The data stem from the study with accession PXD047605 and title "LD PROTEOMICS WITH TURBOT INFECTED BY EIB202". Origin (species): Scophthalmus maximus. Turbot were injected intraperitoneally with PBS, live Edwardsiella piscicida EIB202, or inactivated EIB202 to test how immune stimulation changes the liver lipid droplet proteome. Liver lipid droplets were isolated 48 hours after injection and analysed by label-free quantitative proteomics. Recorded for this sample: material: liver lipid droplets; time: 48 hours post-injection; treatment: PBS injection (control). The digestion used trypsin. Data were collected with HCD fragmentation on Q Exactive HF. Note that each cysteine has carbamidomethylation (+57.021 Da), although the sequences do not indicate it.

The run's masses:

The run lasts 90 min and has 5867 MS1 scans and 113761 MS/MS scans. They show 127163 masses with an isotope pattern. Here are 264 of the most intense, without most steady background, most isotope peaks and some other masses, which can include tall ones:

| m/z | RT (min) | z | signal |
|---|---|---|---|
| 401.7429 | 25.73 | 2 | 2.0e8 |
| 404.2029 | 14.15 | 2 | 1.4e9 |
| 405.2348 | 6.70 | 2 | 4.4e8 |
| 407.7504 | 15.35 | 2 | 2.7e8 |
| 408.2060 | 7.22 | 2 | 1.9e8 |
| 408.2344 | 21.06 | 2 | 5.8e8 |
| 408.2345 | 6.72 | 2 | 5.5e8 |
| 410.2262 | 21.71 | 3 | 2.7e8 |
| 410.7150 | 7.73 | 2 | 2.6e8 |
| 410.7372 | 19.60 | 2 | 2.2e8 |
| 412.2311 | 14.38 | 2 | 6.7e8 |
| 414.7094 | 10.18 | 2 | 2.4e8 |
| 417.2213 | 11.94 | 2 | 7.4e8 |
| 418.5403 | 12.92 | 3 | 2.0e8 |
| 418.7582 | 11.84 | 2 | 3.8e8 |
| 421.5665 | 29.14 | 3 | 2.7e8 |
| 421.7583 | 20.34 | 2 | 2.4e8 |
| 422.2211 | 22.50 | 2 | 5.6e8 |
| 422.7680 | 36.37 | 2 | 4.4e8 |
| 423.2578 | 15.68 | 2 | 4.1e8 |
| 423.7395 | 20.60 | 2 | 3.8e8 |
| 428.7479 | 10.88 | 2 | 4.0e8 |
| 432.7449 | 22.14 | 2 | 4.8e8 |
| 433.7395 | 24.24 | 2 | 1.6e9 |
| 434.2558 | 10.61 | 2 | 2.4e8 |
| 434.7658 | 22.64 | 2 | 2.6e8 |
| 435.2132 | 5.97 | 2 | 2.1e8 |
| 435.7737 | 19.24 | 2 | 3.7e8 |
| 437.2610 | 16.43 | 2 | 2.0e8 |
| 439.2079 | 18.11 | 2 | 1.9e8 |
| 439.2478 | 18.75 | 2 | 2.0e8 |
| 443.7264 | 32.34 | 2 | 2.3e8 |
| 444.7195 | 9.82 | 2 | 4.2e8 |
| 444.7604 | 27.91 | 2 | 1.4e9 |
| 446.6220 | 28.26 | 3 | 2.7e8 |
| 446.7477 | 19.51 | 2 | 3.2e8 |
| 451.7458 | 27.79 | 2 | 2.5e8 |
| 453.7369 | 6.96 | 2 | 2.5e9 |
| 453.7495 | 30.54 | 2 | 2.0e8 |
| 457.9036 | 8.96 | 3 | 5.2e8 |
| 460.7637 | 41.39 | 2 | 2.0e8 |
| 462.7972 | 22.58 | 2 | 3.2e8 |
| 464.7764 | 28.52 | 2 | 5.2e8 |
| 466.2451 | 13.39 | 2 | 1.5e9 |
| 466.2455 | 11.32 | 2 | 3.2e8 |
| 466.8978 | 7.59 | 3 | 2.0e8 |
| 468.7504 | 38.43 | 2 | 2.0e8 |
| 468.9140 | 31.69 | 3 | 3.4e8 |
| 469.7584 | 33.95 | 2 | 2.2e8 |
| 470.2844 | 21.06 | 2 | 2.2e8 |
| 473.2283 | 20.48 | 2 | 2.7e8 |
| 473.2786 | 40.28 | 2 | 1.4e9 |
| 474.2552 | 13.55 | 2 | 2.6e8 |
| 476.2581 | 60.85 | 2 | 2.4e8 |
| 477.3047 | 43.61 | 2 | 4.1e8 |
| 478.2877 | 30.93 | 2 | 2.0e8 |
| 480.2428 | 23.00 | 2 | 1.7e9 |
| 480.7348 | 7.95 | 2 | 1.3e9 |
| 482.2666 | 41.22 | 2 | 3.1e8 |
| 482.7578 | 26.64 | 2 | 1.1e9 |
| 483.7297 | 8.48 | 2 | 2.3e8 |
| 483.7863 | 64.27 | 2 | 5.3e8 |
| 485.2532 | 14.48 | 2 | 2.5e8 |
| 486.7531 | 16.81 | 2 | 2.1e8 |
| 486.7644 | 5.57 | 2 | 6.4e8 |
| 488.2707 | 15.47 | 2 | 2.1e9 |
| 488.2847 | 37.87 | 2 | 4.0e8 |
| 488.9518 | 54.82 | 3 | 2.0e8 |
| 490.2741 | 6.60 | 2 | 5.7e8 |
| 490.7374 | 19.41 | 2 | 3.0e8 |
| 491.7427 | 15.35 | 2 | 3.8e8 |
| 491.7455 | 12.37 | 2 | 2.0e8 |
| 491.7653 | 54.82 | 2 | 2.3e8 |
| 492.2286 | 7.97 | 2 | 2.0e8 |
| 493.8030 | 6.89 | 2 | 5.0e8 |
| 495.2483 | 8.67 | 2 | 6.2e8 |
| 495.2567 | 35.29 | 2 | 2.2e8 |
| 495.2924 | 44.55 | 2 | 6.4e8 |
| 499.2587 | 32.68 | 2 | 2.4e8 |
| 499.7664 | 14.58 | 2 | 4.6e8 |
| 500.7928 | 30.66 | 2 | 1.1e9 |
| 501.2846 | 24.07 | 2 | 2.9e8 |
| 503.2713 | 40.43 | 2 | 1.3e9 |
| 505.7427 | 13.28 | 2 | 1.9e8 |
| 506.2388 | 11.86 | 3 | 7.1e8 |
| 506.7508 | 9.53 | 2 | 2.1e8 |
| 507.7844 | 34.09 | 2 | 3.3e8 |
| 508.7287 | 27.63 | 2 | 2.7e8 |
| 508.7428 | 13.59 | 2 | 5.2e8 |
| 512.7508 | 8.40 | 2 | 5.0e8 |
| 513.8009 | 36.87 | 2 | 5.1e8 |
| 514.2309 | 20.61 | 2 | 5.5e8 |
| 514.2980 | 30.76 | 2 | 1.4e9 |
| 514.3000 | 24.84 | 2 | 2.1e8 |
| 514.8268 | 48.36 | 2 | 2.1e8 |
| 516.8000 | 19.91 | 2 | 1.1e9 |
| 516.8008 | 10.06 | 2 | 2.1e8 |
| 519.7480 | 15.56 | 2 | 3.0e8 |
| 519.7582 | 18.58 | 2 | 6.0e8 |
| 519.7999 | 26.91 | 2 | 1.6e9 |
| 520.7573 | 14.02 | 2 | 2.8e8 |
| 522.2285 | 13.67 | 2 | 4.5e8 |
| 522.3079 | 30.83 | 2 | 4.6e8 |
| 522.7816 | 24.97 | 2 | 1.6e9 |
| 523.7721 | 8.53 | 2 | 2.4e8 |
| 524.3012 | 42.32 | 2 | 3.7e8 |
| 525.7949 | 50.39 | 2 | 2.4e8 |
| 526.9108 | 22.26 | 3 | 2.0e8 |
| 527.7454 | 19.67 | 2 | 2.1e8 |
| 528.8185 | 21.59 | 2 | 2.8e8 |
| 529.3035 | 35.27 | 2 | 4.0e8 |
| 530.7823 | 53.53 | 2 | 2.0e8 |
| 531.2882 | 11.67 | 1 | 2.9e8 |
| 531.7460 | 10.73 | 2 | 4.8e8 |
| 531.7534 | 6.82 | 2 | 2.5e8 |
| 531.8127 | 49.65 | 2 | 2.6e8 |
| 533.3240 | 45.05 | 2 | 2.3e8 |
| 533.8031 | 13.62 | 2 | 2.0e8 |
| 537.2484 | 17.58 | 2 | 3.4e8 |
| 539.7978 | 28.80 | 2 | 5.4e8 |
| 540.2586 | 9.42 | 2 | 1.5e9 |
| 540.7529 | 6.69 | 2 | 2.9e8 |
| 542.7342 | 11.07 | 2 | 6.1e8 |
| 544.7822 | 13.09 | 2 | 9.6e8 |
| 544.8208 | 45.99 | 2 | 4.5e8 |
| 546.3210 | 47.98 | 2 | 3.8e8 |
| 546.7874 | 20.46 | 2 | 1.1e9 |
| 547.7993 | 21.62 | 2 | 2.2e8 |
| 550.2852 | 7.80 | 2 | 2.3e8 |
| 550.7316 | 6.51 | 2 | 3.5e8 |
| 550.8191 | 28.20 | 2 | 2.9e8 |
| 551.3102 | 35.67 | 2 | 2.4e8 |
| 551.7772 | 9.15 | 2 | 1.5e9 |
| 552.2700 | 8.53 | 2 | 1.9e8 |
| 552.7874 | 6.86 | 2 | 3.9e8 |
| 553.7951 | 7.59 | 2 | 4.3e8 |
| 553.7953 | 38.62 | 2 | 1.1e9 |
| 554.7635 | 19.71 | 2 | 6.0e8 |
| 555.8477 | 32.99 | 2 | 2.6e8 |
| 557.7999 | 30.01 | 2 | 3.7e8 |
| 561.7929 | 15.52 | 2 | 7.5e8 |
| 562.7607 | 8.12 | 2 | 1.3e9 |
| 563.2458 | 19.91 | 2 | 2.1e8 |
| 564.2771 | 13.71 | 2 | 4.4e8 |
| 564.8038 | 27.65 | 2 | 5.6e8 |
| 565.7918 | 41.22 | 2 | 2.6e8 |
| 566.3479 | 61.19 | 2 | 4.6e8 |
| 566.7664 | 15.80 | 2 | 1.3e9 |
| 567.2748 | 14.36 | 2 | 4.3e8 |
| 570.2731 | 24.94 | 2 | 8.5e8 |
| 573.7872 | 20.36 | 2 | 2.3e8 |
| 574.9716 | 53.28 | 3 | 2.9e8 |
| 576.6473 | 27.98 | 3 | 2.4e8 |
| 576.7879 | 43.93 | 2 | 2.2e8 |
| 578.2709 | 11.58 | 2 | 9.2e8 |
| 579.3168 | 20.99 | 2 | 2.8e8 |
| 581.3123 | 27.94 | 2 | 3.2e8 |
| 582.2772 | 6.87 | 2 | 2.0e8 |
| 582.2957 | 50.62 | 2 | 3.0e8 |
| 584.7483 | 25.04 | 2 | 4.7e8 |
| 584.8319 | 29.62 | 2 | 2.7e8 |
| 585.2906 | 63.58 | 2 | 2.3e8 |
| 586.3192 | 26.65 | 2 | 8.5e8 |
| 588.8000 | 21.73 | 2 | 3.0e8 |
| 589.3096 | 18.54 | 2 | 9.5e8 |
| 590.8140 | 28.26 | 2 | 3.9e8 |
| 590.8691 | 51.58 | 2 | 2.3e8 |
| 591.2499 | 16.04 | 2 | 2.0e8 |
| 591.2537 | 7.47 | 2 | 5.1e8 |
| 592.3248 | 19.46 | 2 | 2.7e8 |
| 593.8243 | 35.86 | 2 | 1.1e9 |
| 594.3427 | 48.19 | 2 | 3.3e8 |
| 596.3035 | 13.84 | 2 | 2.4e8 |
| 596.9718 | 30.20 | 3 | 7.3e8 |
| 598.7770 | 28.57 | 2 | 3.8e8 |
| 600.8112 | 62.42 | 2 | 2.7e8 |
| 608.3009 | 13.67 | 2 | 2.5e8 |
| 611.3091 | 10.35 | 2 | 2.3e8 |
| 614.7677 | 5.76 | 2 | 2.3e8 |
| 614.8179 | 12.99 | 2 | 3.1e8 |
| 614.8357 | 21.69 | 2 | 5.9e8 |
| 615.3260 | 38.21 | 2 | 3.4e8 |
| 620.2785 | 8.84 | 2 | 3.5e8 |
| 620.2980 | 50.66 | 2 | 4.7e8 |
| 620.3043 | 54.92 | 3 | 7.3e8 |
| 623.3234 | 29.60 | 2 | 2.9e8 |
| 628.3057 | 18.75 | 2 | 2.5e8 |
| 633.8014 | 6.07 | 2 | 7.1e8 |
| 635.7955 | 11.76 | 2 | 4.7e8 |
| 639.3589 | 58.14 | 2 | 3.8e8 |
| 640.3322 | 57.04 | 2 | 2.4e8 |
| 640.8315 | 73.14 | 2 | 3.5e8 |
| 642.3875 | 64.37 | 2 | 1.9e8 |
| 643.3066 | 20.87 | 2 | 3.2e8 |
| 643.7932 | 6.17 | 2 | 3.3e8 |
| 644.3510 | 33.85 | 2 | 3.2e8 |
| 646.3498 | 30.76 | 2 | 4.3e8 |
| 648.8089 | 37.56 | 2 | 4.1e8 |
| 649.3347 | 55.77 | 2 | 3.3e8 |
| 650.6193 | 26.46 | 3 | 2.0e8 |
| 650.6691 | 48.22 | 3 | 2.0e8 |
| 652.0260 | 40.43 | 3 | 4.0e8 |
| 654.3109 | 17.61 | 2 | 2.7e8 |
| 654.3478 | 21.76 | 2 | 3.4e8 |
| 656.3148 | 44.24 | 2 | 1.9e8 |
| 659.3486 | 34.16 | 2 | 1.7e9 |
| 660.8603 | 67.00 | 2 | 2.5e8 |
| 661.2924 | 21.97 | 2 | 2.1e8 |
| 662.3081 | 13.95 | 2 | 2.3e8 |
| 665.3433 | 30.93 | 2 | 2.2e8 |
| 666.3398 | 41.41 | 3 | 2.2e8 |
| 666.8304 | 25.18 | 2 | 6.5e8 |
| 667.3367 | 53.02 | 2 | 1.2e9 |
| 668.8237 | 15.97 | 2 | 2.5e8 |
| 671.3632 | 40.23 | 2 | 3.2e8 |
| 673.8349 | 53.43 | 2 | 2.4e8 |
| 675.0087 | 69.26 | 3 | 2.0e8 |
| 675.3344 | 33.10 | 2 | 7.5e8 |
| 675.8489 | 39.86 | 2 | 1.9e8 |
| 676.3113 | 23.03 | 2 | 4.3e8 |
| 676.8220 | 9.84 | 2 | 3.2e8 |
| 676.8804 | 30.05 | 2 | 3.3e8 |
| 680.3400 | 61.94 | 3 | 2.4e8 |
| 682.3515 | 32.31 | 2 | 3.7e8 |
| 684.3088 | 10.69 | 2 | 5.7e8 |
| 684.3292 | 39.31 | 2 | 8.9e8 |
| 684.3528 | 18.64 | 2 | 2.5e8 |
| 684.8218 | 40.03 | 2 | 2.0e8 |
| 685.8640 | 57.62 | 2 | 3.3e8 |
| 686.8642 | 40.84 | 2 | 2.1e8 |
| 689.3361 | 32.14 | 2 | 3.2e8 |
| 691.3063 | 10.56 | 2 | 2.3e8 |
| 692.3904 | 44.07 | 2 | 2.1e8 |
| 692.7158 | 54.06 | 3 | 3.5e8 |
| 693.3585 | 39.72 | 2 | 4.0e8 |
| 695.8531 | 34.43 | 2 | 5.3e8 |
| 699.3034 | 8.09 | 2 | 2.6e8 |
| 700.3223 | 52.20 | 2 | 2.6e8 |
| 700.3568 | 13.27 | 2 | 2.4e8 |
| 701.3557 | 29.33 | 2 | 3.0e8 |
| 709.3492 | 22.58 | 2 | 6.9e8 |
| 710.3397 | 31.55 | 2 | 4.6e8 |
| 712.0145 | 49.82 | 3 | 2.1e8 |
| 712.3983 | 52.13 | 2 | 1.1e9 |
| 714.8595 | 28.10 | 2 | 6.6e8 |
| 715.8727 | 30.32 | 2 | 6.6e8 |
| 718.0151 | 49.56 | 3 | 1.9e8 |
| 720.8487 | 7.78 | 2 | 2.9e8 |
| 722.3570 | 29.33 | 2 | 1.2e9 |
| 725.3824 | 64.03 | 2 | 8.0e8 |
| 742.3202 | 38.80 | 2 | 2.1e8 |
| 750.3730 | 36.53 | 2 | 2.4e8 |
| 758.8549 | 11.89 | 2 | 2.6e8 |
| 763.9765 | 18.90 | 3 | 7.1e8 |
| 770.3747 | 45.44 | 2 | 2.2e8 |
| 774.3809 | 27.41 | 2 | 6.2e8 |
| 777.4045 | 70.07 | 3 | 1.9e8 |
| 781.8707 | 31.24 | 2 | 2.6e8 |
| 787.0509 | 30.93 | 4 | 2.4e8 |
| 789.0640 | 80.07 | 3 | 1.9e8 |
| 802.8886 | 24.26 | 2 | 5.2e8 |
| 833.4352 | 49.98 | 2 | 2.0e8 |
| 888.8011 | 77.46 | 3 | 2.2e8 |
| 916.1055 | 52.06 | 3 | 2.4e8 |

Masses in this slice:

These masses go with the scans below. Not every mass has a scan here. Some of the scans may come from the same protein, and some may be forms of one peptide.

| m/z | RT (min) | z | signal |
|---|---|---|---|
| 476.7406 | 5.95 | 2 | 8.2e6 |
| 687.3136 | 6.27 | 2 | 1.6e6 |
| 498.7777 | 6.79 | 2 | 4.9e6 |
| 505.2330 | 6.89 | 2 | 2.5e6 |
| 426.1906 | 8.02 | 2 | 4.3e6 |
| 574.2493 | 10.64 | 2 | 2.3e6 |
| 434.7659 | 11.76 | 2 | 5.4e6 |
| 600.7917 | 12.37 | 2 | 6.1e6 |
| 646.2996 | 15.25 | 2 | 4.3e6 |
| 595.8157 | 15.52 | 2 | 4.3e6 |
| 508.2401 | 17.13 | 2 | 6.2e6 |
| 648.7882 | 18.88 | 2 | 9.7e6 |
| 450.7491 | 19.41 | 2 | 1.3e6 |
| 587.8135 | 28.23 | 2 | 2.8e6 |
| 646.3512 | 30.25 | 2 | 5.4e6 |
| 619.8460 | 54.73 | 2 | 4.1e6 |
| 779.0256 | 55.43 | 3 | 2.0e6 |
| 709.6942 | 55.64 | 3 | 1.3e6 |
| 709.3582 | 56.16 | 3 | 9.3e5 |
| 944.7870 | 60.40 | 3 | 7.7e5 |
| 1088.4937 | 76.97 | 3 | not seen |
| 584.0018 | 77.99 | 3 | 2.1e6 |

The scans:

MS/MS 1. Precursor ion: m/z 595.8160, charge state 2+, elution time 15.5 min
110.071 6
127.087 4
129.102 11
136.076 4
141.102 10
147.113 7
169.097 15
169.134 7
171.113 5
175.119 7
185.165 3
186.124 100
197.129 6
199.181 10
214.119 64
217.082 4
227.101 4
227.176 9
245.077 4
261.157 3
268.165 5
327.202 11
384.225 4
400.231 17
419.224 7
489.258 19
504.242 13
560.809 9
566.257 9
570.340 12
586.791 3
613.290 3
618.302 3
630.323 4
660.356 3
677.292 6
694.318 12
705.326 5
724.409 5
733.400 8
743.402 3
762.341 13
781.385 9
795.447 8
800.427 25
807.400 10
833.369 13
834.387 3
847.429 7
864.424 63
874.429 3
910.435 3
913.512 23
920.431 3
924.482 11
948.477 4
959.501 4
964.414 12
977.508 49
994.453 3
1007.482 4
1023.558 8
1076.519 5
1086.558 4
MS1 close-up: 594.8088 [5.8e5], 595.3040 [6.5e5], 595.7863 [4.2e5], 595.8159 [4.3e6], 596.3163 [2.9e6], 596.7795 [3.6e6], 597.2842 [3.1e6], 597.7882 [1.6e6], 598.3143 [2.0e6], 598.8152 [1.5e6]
Top candidate: NVIGLQM[Oxidation]GTNK [0.99]
Source protein: Transgelin (LOC118300975, A0A8D3DYL4)
Matched peaks: a2 (186.124), b2 (214.119), y8 (864.424), y9 (977.508), y8-CH4SO (800.427), y9-CH4SO (913.512), y9^2 (489.258), y6 (694.318), y1-H2O (129.102), b3 (327.202), y7 (807.400), y5 (566.257), y1 (147.113), y4 (419.224), y6-NH3 (677.292), internal IG (171.113), y6-CH4SO (630.323), b4 (384.225), y9-H2O (959.501), y2 (261.157), y7-CH4SO (743.402)
Probable co-eluting peptide: APVEAEVAIHR (2+, m/z 596.33): b2 (169.097), y1 (175.119), b3 (268.165), y6 (724.409), y7 (795.447), y8 (924.482), y9 (1023.558)

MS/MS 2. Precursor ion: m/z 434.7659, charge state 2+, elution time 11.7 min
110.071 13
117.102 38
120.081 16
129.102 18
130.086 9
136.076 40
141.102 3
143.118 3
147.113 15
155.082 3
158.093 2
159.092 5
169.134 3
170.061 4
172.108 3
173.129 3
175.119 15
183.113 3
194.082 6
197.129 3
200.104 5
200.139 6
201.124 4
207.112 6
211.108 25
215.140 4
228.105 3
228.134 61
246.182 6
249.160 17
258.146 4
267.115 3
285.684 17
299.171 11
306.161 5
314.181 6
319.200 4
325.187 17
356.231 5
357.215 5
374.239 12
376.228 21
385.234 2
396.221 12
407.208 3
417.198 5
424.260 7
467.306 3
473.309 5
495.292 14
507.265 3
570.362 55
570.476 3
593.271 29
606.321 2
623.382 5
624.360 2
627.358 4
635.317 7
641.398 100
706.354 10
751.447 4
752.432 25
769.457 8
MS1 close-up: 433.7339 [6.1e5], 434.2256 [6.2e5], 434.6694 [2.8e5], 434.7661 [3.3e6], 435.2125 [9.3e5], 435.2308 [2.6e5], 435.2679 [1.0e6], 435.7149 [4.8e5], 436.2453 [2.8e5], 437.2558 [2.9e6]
Top candidate: VQAPVQVK [0.99]
Source protein: Uncharacterized protein (SMAX5B_015758, A0A2U9D0Y8)
Matched peaks: y6 (641.398), b2 (228.134), y5 (570.362), y7-NH3 (752.432), b2-NH3 (211.108), y1-H2O (129.102), internal PVQ (325.187), y5^2 (285.684), y1 (147.113), b5 (495.292), y3 (374.239), b4 (396.221), b3 (299.171), y1-NH3 (130.086), y7 (769.457), y2 (246.182), a2 (200.139), y3-H2O (356.231), y4 (473.309), y3-NH3 (357.215), internal QA (200.104), internal PV-CO (169.134), internal QA-CO (172.108), internal PV (197.129), y7^2 (385.234), b6-NH3 (606.321)

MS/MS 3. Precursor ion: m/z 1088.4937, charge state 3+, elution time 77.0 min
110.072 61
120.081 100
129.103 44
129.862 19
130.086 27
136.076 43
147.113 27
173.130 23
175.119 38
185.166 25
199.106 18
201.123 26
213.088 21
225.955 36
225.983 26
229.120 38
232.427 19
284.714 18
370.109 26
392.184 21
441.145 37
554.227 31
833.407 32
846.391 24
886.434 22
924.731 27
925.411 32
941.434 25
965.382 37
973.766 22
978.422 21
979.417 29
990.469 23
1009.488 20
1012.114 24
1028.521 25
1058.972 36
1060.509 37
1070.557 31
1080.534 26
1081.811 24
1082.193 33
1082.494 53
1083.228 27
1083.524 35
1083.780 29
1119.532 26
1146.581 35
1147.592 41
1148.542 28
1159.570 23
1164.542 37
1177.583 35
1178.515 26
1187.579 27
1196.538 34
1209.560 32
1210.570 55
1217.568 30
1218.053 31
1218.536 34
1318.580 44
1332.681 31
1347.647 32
Top candidate: no reliable match

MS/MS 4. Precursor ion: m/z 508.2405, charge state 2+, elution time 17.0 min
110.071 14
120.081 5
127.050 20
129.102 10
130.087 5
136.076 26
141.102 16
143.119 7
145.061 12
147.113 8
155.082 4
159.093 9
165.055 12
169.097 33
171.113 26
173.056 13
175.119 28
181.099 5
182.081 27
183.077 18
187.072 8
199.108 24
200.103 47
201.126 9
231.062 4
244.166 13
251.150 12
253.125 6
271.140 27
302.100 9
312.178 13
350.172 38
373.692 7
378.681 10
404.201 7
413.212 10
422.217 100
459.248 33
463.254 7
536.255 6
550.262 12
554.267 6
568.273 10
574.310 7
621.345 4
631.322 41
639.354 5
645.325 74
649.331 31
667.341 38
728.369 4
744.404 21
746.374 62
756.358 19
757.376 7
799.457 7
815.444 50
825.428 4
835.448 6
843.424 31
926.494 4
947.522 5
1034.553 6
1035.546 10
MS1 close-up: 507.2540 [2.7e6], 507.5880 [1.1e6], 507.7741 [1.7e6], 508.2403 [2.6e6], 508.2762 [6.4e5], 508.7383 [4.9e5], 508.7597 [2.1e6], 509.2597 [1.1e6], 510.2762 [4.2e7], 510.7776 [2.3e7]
Top candidate: GDPTWFHR [0.95]
Source protein: Transgelin (LOC118300975, A0A8D3DYL4)
Matched peaks: y6^2 (422.217), y4 (645.325), y5 (746.374), y3 (459.248), y6 (843.424), y1 (175.119), imm H (110.071), b2 (173.056), y2 (312.178), a2 (145.061), y6-H2O^2 (413.212), imm W (159.093), y5^2 (373.692), imm F (120.081), y5-H2O (728.369)

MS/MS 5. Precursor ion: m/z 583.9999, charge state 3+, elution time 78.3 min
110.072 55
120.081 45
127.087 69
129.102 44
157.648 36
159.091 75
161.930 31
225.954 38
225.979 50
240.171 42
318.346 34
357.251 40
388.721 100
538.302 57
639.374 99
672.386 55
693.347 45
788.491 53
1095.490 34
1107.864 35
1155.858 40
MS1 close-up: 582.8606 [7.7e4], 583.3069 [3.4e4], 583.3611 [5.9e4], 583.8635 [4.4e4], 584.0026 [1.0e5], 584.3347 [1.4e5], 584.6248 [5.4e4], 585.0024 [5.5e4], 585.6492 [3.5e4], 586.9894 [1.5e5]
Top candidate: no reliable match

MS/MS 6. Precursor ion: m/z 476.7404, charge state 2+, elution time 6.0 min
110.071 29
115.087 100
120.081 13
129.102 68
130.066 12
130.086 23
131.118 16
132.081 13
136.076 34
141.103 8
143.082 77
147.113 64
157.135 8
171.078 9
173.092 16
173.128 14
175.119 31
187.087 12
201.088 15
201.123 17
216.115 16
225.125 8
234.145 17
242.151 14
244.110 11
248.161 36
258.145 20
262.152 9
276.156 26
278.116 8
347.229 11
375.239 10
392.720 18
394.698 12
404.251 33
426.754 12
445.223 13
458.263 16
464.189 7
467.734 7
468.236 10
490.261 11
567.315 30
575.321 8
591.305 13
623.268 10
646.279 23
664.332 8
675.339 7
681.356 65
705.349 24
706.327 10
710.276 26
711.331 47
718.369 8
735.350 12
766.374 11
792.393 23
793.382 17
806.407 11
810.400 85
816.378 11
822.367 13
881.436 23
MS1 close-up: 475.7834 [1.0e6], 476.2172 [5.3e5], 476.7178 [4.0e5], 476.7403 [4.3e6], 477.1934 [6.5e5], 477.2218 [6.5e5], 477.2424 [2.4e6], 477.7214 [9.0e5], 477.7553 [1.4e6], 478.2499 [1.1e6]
Top candidate: AAENYGVTK [0.99]
Source protein: Transgelin (LOC118300975, A0A8D3DYL4)
Matched peaks: a2 (115.087), y7 (810.400), b2 (143.082), y1-H2O (129.102), y6 (681.356), y1 (147.113), y2 (248.161), imm Y (136.076), y4 (404.251), y5 (567.315), y8 (881.436), y1-NH3 (130.086), y7-H2O (792.393), internal GVT (258.145), internal VT (201.123), internal AE-CO (173.092), internal AE (201.088), internal VT-CO (173.128), y3 (347.229), y6-NH3 (664.332), internal NY (278.116), precursor-H2O^2 (467.734)

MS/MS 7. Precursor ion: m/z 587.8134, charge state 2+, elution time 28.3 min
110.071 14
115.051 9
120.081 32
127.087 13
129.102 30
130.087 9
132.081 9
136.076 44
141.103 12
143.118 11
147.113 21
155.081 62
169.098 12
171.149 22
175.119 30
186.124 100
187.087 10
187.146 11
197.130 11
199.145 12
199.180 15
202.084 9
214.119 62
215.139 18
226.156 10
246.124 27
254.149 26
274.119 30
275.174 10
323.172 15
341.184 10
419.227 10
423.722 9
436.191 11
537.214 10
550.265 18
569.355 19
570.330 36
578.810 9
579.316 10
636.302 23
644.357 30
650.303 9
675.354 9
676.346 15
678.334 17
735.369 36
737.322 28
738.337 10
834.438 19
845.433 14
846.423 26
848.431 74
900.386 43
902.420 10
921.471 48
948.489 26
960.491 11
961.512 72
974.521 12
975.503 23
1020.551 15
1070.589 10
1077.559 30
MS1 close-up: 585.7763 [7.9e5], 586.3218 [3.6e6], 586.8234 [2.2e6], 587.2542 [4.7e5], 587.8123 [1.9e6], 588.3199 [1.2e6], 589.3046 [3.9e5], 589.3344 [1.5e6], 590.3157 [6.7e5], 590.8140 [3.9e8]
Against scan 1, the neutral mass is about 16.01 Da lighter. Shared peaks include scan 1's b2, y1 and y4. Moved by the same mass: scan 1's y5 to 550.265, y8 to 848.431, y9 to 961.512.
Top candidate: NVIGLQMGTNK [0.95]
Source protein: Transgelin (LOC118300975, A0A8D3DYL4)
Matched peaks: a2 (186.124), y8 (848.431), y9 (961.512), b2 (214.119), y1-H2O (129.102), y1 (147.113), y5 (550.265), y4 (419.227), precursor-H2O^2 13C (579.316), y1-NH3 (130.087), precursor-H2O^2 (578.810)
Probable co-eluting peptide: PGVSVVSLCEK (2+, m/z 587.81): b2 (155.081), b3 (254.149), b4 (341.184), y5 (636.302), y6 (735.369), y7 (834.438), y8 (921.471), y10 (1077.559)

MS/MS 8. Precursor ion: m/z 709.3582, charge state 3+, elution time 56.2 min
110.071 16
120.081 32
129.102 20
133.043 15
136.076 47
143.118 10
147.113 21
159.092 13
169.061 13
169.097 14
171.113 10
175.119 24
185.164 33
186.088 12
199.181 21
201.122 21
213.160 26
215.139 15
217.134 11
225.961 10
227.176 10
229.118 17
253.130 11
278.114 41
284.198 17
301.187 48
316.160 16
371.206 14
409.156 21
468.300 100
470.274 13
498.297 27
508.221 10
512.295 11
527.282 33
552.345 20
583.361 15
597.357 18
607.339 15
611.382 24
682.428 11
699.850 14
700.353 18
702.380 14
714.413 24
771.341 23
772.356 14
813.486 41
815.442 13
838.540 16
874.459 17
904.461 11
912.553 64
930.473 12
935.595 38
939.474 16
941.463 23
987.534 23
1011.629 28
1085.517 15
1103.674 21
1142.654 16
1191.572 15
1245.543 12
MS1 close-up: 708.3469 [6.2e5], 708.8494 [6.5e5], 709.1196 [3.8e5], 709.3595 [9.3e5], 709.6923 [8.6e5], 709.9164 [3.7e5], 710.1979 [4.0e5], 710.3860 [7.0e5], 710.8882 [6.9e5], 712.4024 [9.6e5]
Top candidate: LVAWIVAQCGSGIDEPEPGK [0.99]
Source protein: Transgelin (LOC118300975, A0A8D3DYL4)
Matched peaks: y3 (301.187), y5 (527.282), a2 (185.164), b2 (213.160), y9 (941.463), y1 (147.113), y1-H2O (129.102), b3 (284.198), b5 (583.361), y11 (1085.517), imm C(cam) (133.043), y15^2 (772.356), internal AWI (371.206), imm W (159.092), b4 (470.274), y12 (1245.543), b6 (682.428)

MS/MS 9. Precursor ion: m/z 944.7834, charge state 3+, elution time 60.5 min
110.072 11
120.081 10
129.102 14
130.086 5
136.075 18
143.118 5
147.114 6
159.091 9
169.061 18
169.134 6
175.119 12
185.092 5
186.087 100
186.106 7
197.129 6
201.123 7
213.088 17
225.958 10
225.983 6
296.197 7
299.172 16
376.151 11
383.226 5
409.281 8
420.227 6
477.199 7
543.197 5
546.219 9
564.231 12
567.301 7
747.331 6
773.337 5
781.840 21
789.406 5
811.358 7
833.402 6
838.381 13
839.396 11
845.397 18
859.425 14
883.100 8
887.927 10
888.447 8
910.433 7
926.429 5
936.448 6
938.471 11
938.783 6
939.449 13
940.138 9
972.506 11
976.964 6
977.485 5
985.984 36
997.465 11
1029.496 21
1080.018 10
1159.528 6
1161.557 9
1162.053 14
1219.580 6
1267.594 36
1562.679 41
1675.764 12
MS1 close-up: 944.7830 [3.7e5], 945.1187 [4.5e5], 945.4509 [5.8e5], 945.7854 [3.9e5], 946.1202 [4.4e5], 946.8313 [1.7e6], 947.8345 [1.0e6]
Top candidate: GQLPDYTSPVVLPDDHTSVEDFCLK [0.99]
Source protein: OBG-type G domain-containing protein (F2P81_015963, A0A6A4SGR7)
Matched peaks: b2 (186.087), y13 (1562.679), y17^2 (985.984), y22^2 (1267.594), y13^2 (781.840), y18^2 (1029.496), b2-NH3 (169.061), y22^3 (845.397), imm Y (136.075), internal PD (213.088), b3 (299.172), y20^2 13C (1162.053), y1-H2O (129.102), y14^2 (838.381), y14 (1675.764), internal PDYTS (564.231), internal PDY (376.151), y8 (997.465), imm H (110.072), y15^2 (887.927), imm F (120.081), y19^2 (1080.018), y20^2 (1161.557), internal PVVL (409.281), y4 (567.301), internal PDYT (477.199), internal PVV (296.197), y6 (811.358), y7 (910.433), y17-H2O^2 (976.964), internal PV-CO (169.134), internal PV (197.129), y1 (147.114), y3 (420.227), precursor-H2O^3 (938.783), y1-NH3 (130.086), internal SP (185.092), y13-NH3^2 (773.337), internal SPVV (383.226)

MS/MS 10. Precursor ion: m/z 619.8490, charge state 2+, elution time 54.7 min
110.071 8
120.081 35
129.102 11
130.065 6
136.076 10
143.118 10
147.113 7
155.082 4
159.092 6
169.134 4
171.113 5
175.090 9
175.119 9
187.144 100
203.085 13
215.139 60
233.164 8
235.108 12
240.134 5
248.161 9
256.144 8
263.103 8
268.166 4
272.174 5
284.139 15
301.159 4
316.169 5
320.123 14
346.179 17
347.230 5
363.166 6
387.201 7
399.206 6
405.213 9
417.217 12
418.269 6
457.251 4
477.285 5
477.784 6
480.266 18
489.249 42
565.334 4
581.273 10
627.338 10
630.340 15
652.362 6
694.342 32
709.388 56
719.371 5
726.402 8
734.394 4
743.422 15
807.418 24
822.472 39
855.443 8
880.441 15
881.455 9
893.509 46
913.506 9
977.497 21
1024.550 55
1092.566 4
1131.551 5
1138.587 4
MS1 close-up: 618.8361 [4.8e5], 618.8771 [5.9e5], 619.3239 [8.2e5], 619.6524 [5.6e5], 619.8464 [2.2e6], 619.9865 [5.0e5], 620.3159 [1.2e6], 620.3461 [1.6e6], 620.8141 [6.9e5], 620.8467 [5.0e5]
Top candidate: TLMALGSFAVTK [0.90]
Source protein: Transgelin (LOC118300975, A0A8D3DYL4)
Matched peaks: a2 (187.144), b2 (215.139), y7 (709.388), y10 (1024.550), y9 (893.509), y8 (822.472), imm F (120.081), b3 (346.179), internal MA (203.085), internal SF (235.108), b4 (417.217), y1-H2O (129.102), internal LG-CO (143.118), internal MA-CO (175.090), internal LGSF (405.213), y2 (248.161), y1 (147.113), internal GSFA (363.166), b4-H2O (399.206), y4 (418.269), y6 (652.362), internal LMA (316.169), y3 (347.230), internal LG (171.113), y5 (565.334), b11 (1092.566)
Probable co-eluting peptide: KFDLNTPWEVFPAHR (3+, m/z 619.65): y1 (175.119), y4 (480.266), y5 (627.338), b6 (719.371), y6 (726.402), y7 (855.443), b9 (1131.551), y9 (1138.587)

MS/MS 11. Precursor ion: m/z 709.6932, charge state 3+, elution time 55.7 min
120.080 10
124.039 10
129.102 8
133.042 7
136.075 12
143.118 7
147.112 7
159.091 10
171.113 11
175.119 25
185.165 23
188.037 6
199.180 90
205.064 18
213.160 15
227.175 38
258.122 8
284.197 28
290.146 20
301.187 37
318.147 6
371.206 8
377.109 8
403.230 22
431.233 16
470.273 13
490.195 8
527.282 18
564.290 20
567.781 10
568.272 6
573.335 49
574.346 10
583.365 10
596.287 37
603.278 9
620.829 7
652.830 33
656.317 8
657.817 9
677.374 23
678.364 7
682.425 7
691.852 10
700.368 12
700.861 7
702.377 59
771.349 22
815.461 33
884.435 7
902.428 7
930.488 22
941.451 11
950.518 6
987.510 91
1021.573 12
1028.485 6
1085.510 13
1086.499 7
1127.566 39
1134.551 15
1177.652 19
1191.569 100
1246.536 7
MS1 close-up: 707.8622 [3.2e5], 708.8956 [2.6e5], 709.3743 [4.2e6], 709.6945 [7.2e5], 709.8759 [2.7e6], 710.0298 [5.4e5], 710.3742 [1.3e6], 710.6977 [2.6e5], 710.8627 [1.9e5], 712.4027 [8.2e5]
Top candidate: LVAWIVAQCGSGIDEPEPGK isolated at M+1 [0.99]
Source protein: Transgelin (LOC118300975, A0A8D3DYL4)
Matched peaks: y3 (301.187), b3 (284.197), a2 (185.165), y7 (771.349), y5 (527.282), b2 (213.160), b4 (470.273), y11 (1085.510), y9 (941.451), b5 (583.365), imm W (159.091), y1-H2O (129.102), y6 (656.317), y1 (147.112), y8 (884.435), b6 (682.425), imm C(cam) (133.042), y10 (1028.485)

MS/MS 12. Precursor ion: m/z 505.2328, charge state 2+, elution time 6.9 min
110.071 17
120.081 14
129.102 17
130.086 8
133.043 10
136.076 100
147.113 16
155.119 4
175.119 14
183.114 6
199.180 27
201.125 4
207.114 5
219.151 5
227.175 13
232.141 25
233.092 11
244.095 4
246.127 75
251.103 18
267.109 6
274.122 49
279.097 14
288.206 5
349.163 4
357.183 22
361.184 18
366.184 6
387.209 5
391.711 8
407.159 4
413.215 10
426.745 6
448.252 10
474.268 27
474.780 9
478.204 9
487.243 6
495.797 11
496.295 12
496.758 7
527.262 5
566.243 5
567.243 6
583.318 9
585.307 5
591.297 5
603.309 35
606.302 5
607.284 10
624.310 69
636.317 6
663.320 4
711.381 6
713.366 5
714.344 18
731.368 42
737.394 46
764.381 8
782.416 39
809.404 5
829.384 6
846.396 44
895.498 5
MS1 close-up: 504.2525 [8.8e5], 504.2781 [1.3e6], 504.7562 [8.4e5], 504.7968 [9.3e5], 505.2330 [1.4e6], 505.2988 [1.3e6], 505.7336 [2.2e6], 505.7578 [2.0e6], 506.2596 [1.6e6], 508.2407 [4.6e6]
Top candidate: YDQELEGR [0.99]
Source protein: Transgelin (LOC118300975, A0A8D3DYL4)
Matched peaks: imm Y (136.076), y7 (846.396), y6 (731.368), y5 (603.309), y4 (474.268), y2 (232.141), y6-H2O^2 (357.183), y3 (361.184), a2 (251.103), y6-NH3 (714.344), b2 (279.097), y1 (175.119), y6^2 (366.184), b3 (407.159)

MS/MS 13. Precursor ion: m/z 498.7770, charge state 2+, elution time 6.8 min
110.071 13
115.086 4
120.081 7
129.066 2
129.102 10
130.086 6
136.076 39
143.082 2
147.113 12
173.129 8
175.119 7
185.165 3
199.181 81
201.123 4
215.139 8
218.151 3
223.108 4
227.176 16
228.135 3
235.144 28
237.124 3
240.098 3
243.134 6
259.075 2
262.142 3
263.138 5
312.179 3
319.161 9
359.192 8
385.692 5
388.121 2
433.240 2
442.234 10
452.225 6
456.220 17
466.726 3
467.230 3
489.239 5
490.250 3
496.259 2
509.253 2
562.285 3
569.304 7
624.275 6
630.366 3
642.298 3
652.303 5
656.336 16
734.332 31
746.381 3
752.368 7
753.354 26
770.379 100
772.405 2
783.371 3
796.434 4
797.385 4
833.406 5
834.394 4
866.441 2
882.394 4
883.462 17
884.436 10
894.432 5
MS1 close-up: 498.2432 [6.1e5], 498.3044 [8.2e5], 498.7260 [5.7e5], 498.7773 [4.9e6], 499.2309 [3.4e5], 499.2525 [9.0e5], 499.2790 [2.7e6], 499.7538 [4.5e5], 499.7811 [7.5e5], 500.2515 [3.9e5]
Top candidate: LINSLHGDK [0.99]
Source protein: Transgelin (LOC118300975, A0A8D3DYL4)
Matched peaks: y7 (770.379), a2 (199.181), y7-NH3 (753.354), y8 (883.462), y4 (456.220), y6 (656.336), b2 (227.176), imm H (110.071), y1 (147.113), y1-H2O (129.102), y8^2 (442.234), y3 (319.161), internal SL-CO (173.129), y7-H2O (752.368), y5 (569.304), internal NSLH (452.225), y1-NH3 (130.086), y7^2 (385.692), internal SL (201.123), y2 (262.142), internal IN (228.135), y8-NH3 (866.441)

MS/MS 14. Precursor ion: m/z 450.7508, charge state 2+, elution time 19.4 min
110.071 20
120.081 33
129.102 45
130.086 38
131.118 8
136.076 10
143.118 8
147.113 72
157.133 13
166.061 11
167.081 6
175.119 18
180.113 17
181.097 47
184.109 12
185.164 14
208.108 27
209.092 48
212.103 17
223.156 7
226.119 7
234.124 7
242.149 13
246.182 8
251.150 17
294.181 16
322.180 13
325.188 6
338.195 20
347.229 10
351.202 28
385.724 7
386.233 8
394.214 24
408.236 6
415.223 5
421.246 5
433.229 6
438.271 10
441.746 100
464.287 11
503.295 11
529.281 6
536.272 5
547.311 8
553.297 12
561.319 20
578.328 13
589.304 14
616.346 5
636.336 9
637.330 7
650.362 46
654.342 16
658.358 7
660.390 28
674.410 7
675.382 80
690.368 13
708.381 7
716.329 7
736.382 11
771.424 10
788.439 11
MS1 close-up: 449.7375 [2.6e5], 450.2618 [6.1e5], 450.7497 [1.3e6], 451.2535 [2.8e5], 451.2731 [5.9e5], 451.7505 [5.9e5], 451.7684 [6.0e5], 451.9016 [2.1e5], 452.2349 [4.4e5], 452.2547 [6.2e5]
Top candidate: QPPNIGFK [0.99]
Source protein: OBG-type G domain-containing protein (F2P81_015963, A0A6A4SGR7)
Matched peaks: precursor-H2O^2 (441.746), y6 (675.382), y1 (147.113), b2-NH3 (209.092), y1-H2O (129.102), y1-NH3 (130.086), imm F (120.081), y3 (351.202), b2-H2O (208.108), y6^2 (338.195), internal PN (212.103), y2 (294.181), b6-H2O (589.304), y5 (578.328), internal PN-CO (184.109), b7-H2O (736.382), y4 (464.287), b2 (226.119), y6-NH3 (658.358), internal PNI (325.188)

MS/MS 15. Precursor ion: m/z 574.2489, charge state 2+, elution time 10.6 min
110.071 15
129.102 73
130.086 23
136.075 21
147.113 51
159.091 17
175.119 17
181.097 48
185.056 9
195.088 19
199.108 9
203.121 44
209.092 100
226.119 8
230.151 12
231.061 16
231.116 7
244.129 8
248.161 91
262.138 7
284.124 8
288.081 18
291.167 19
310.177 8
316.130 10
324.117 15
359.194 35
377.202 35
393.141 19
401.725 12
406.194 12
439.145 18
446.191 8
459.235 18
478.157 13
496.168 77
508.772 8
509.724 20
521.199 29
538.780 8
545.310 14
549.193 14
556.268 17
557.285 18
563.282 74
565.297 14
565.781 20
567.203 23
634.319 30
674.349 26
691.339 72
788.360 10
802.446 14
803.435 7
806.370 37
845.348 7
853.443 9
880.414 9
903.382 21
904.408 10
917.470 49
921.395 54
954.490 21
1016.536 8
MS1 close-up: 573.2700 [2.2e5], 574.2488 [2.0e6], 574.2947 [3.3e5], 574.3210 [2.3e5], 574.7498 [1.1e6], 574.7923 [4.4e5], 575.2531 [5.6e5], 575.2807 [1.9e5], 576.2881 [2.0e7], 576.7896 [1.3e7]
Top candidate: EPDDGAWETK [0.99]
Source protein: Uncharacterized protein (SMAX5B_015758, A0A2U9D0Y8)
Matched peaks: b2-H2O (209.092), y2 (248.161), b5-H2O (496.168), y4 (563.282), y1-H2O (129.102), y6 (691.339), y8 (921.395), y1 (147.113), y7 (806.370), y3 (377.202), y3-H2O (359.194), y5 (634.319), b6-H2O (567.203), y1-NH3 (130.086), y8-H2O (903.382), y9^2 (509.724), b4-H2O (439.145), internal DDG (288.081), imm W (159.091), internal DD (231.061), b3-H2O (324.117), y2-H2O (230.151), internal WE (316.130), y7-H2O (788.360), a2 (199.108)

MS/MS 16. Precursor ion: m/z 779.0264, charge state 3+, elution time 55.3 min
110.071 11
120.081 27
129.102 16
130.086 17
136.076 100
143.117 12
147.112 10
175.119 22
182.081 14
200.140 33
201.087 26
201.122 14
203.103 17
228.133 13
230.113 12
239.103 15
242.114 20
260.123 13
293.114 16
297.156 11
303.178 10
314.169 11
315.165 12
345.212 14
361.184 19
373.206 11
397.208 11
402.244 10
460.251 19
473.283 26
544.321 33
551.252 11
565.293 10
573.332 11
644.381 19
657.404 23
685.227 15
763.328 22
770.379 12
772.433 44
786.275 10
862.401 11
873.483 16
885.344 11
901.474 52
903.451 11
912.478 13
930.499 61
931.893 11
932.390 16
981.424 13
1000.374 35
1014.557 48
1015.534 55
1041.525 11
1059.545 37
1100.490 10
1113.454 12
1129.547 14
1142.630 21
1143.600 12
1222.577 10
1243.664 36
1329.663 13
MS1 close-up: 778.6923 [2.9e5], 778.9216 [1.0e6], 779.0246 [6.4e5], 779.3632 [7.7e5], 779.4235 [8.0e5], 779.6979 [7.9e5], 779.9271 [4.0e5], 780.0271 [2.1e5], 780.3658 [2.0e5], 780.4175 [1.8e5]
Top candidate: M[Oxidation]DM[Oxidation]FQTVDLYEGTDLAAVQR [0.99]
Source protein: Transgelin (LOC118300975, A0A8D3DYL4)
Matched peaks: imm Y (136.076), y9 (930.499), y7 (772.433), y10 (1059.545), b8 (1000.374), y5 (544.321), imm F (120.081), y4 (473.283), y6 (657.404), y1 (175.119), y8 (873.483), b5 (685.227), y9-H2O (912.478), b9 (1113.454), y10-H2O (1041.525), b7 (885.344), y3 (402.244), y2 (303.178), b6 (786.275)
Probable co-eluting peptide: EAITQLEQAIVADR (2+, m/z 778.92): b2 (201.087), b3 (314.169), y3 (361.184), y4 (460.251), y5 (573.332), y8 (901.474), y9 (1014.557), y11 (1243.664)

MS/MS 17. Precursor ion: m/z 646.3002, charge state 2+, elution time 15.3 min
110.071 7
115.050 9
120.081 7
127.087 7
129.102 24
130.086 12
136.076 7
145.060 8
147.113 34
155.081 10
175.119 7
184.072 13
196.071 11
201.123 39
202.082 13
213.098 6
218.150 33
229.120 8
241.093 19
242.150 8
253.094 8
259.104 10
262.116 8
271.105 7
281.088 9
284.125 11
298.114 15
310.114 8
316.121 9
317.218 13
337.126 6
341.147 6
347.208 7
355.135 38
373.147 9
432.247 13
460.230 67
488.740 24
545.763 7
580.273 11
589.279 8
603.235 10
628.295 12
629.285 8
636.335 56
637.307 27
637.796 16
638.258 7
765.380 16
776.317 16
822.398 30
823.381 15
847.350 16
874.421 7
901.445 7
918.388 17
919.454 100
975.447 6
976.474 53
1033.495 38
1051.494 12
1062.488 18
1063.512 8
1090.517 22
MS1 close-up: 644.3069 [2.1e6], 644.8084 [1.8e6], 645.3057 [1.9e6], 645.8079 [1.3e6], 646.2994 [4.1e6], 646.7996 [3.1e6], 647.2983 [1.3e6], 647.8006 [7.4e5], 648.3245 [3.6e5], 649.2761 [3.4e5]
Top candidate: GGSGGGPGEGFDVAK [0.99]
Source protein: OBG-type G domain-containing protein (F2P81_015963, A0A6A4SGR7)
Matched peaks: y9 (919.454), y9^2 (460.230), y6 (636.335), y10 (976.474), y2-NH3 (201.123), y11 (1033.495), b6-H2O (355.135), y1 (147.113), y2 (218.150), y8 (822.398), y1-H2O (129.102), y10^2 (488.740), y12 (1090.517), b4-H2O (241.093), y7 (765.380), b5-H2O (298.114), b3 (202.082), y4 (432.247), b3-H2O (184.072), y3 (317.218), y1-NH3 (130.086), y13-H2O^2 (580.273), internal PGE (284.125), internal GP (155.081), b4 (259.104), b2 (115.050), b6 (373.147), b5 (316.121), y13^2 (589.279), internal GS (145.060), imm F (120.081), y12^2 (545.763), b9-H2O (638.258), y9-H2O (901.445), internal GP-CO (127.087), internal GPGE (341.147)

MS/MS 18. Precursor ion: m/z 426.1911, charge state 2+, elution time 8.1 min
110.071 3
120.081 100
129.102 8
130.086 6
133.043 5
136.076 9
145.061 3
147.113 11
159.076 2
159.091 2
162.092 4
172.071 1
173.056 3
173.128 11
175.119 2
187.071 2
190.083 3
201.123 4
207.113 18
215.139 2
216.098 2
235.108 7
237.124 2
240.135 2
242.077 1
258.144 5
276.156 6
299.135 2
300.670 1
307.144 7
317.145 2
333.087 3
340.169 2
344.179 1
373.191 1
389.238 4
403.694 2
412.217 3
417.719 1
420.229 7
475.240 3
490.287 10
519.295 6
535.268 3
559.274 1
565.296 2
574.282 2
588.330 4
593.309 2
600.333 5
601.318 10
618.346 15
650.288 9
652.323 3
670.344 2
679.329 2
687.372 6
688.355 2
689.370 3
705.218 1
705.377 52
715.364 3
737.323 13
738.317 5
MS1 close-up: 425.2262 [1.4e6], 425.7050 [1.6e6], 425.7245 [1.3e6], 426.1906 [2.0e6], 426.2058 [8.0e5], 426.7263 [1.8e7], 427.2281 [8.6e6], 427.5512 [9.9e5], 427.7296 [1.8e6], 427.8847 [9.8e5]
Top candidate: DGCVLCK [0.90]
Source protein: Transgelin (LOC118300975, A0A8D3DYL4)
Matched peaks: y1 (147.113), y1-H2O (129.102), y2 (307.144), y3 (420.229), y4 (519.295), y1-NH3 (130.086), imm C(cam) (133.043), b3 (333.087), a2 (145.061), b2 (173.056), y5 (679.329), y5^2 (340.169)
Probable co-eluting peptide: FSQTLEK (2+, m/z 426.73): b2 (235.108), y2 (276.156), y3 (389.238), y4 (490.287), y5 (618.346), y6 (705.377)

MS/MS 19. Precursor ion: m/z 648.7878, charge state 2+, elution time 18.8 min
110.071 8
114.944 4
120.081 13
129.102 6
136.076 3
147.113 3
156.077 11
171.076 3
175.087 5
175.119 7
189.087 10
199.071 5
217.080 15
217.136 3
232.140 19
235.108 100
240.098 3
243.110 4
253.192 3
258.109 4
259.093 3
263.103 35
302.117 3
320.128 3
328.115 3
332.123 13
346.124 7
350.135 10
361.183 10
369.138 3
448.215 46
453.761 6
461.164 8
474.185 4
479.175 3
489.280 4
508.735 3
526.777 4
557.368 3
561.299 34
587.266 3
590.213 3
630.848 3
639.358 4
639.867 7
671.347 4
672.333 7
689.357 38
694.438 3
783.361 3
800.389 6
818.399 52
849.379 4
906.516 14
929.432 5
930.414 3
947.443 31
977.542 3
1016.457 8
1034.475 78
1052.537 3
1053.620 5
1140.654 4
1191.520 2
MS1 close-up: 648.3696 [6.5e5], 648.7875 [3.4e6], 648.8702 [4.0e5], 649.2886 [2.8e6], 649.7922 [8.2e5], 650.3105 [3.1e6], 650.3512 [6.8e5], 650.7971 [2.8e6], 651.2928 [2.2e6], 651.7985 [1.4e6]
Top candidate: DFSEEQLSEGR [0.99]
Source protein: Transgelin (LOC118300975, A0A8D3DYL4)
Matched peaks: a2 (235.108), y9 (1034.475), y7 (818.399), y4 (448.215), y6 (689.357), b2 (263.103), y5 (561.299), y8 (947.443), y2 (232.140), internal SE (217.080), b3-H2O (332.123), imm F (120.081), b3 (350.135), internal SE-CO (189.087), y3 (361.183), b4-H2O (461.164), y9-H2O (1016.457), y1 (175.119), y6-NH3 (672.333), internal SEE (346.124), y7-H2O (800.389), internal SE-H2O (199.071), y8-H2O (929.432), internal EQ (258.109), y6-H2O (671.347), internal SEEQ (474.185), b5-H2O (590.213), internal EQ-H2O (240.098), y9-H2O^2 (508.735), internal EE (259.093), internal SEE-H2O (328.115), b4 (479.175), y8-NH3 (930.414)

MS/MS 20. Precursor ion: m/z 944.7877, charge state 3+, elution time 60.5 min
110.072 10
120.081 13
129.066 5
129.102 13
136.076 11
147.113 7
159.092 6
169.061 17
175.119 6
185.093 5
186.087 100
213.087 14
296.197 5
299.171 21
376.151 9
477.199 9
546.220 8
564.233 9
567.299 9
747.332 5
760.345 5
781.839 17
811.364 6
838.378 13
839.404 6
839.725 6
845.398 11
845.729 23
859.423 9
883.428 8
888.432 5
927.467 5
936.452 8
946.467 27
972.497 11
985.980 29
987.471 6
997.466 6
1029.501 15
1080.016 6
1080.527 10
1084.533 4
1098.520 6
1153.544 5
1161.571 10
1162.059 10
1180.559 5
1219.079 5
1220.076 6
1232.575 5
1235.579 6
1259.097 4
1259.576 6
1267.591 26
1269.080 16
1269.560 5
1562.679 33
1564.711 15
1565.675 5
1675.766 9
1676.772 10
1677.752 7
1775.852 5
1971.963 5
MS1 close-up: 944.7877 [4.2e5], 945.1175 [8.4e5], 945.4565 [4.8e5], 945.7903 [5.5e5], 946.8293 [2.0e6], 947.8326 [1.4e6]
The same precursor as scan 9 and at about the same time. The peaks in common include scan 9's y14, y14^2, y17^2, y18^2, y19^2, y20^2, y22^2 and y22^3.
Top candidate: GQLPDYTSPVVLPDDHTSVEDFCLK [0.99]
Source protein: OBG-type G domain-containing protein (F2P81_015963, A0A6A4SGR7)
Matched peaks: b2 (186.087), y13 (1562.679), y17^2 (985.980), y22^2 (1267.591), y22^3 13C (845.729), b3 (299.171), b2-NH3 (169.061), y13^2 (781.839), y18^2 (1029.501), internal PD (213.087), y14^2 (838.378), y1-H2O (129.102), imm F (120.081), imm Y (136.076), y22^3 (845.398), y14 13C (1676.772), y20^2 (1161.571), y19^2 13C (1080.527), imm H (110.072), b16-NH3^2 (859.423), internal PDYTS (564.233), internal PDY (376.151), y4 (567.299), internal PDYT (477.199), y14 (1675.766), y1 (147.113), y6 (811.364), y19^2 (1080.016), y9 (1098.520), y10 (1235.579), y8 (997.466), y21^2 (1219.079), internal SP (185.093), internal PVV (296.197), y22-NH3^2 (1259.097)

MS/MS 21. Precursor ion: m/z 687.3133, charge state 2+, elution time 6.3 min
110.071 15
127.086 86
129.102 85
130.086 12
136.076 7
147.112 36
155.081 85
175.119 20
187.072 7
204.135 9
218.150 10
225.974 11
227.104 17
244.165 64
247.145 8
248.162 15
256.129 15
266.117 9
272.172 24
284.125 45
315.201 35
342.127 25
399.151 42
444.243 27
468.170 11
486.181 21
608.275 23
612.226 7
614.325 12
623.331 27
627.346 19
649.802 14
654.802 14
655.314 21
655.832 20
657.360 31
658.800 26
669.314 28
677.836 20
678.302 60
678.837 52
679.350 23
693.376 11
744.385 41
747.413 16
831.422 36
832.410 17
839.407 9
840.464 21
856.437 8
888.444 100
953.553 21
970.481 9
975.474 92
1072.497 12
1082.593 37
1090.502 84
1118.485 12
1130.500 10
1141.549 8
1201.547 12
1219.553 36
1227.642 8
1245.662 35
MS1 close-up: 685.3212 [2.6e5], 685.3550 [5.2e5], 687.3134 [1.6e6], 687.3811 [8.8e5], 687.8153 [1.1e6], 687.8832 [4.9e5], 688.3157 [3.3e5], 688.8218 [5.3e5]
Top candidate: GPEDSGSSGGVEAPK [0.99]
Source protein: Uncharacterized protein (SMAX5B_015758, A0A2U9D0Y8)
Matched peaks: y10 (888.444), y11 (975.474), a2 (127.086), y1-H2O (129.102), b2 (155.081), y12 (1090.502), y2 (244.165), precursor-H2O^2 (678.302), b3 (284.125), b4 (399.151), y8 (744.385), y9 (831.422), y1 (147.112), y13 (1219.553), y3 (315.201), y7 (657.360), y4 (444.243), y14^2 (658.800), internal PED (342.127), b5 (486.181), internal PE (227.104), a3 (256.129), y14-H2O^2 (649.802), y13-H2O (1201.547), y12-H2O (1072.497), y1-NH3 (130.086), b5-H2O (468.170), b3-H2O (266.117), b7-H2O (612.226)
Probable co-eluting peptide: KYELGRPPANTK (2+, m/z 687.38): y2 (248.162), y6 (627.346), b6 (747.413), y8 (840.464), y9 (953.553), y10 (1082.593), b11 (1227.642), y11 (1245.662)

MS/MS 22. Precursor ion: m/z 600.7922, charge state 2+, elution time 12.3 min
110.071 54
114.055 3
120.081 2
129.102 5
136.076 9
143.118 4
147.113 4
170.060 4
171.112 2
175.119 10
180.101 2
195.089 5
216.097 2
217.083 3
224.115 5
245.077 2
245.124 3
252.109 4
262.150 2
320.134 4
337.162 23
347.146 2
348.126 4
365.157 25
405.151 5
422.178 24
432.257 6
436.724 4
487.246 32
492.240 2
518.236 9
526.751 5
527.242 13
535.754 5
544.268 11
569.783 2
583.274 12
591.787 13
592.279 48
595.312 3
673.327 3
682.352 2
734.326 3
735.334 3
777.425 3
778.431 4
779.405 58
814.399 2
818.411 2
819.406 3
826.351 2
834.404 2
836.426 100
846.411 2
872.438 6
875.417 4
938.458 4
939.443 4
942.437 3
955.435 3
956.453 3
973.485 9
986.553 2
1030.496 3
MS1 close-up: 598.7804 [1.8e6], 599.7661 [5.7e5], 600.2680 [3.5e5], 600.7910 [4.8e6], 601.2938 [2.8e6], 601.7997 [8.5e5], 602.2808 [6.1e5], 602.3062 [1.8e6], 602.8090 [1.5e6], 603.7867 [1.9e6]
Top candidate: [Acetyl]-ANHGPSYGLSR [0.99]
Source protein: Transgelin (LOC118300975, A0A8D3DYL4)
Matched peaks: y8 (836.426), y7 (779.405), imm H (110.071), precursor-NH3^2 (592.279), y9^2 (487.246), b3 (365.157), b4 (422.178), a3 (337.162), precursor-H2O^2 (591.787), y10^2 (544.268), y1 (175.119), y9 (973.485), imm Y (136.076), y4 (432.257), internal HG (195.089), b4-NH3 (405.151), internal NH-CO (224.115), y10-NH3^2 (535.754), b3-NH3 (348.126), internal NH (252.109), internal GL-CO (143.118), y2-NH3 (245.124), b1 (114.055), y8-NH3 (819.406), y9-NH3 (956.453), y6 (682.352), y2 (262.150), y8-H2O (818.411), internal GL (171.112), b8 (826.351), b3-H2O (347.146)

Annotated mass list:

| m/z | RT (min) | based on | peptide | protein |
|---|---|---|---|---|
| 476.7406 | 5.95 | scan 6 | AAENYGVTK | Transgelin (A0A8D3DYL4) |
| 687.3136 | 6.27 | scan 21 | GPEDSGSSGGVEAPK | Uncharacterized protein (A0A2U9D0Y8) |
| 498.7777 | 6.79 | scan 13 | LINSLHGDK | Transgelin (A0A8D3DYL4) |
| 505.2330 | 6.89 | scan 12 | YDQELEGR | Transgelin (A0A8D3DYL4) |
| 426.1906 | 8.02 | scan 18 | DGCVLCK | Transgelin (A0A8D3DYL4) |
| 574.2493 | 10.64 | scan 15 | EPDDGAWETK | Uncharacterized protein (A0A2U9D0Y8) |
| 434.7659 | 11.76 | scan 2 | VQAPVQVK | Uncharacterized protein (A0A2U9D0Y8) |
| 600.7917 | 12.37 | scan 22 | [Acetyl]-ANHGPSYGLSR | Transgelin (A0A8D3DYL4) |
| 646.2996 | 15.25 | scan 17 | GGSGGGPGEGFDVAK | OBG-type G domain-containing protein (A0A6A4SGR7) |
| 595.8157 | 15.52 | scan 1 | NVIGLQM[Oxidation]GTNK | Transgelin (A0A8D3DYL4) |
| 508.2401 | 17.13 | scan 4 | GDPTWFHR | Transgelin (A0A8D3DYL4) |
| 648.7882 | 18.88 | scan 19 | DFSEEQLSEGR | Transgelin (A0A8D3DYL4) |
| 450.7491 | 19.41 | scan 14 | QPPNIGFK | OBG-type G domain-containing protein (A0A6A4SGR7) |
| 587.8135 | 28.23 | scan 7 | NVIGLQMGTNK | Transgelin (A0A8D3DYL4) |
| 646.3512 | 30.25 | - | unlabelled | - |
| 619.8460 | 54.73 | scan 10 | TLMALGSFAVTK | Transgelin (A0A8D3DYL4) |
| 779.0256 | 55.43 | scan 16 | M[Oxidation]DM[Oxidation]FQTVDLYEGTDLAAVQR | Transgelin (A0A8D3DYL4) |
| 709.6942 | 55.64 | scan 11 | LVAWIVAQCGSGIDEPEPGK isolated at M+1 | Transgelin (A0A8D3DYL4) |
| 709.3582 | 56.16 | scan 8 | LVAWIVAQCGSGIDEPEPGK | Transgelin (A0A8D3DYL4) |
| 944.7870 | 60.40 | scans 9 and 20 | GQLPDYTSPVVLPDDHTSVEDFCLK | OBG-type G domain-containing protein (A0A6A4SGR7) |
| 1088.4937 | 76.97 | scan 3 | unlabelled | - |
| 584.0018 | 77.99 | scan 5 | unlabelled | - |

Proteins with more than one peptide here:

- Scans 1, 4, 6, 7, 8, 10, 11, 12, 13, 16, 18, 19 and 22: 11 peptides of Transgelin (LOC118300975, A0A8D3DYL4). These scans cover residues 41-51, 61-88, 97-112, 137-177, 184-191 and 199-220 of its 240 residues.
- Scans 2, 15 and 21: 3 peptides of Uncharacterized protein (SMAX5B_015758, A0A2U9D0Y8). These scans cover residues 165-172, 195-204 and 219-233 of its 511 residues.
- Scans 9, 14, 17 and 20: 3 peptides of OBG-type G domain-containing protein (F2P81_015963, A0A6A4SGR7). These scans cover residues 46-60, 174-181 and 299-323 of its 374 residues.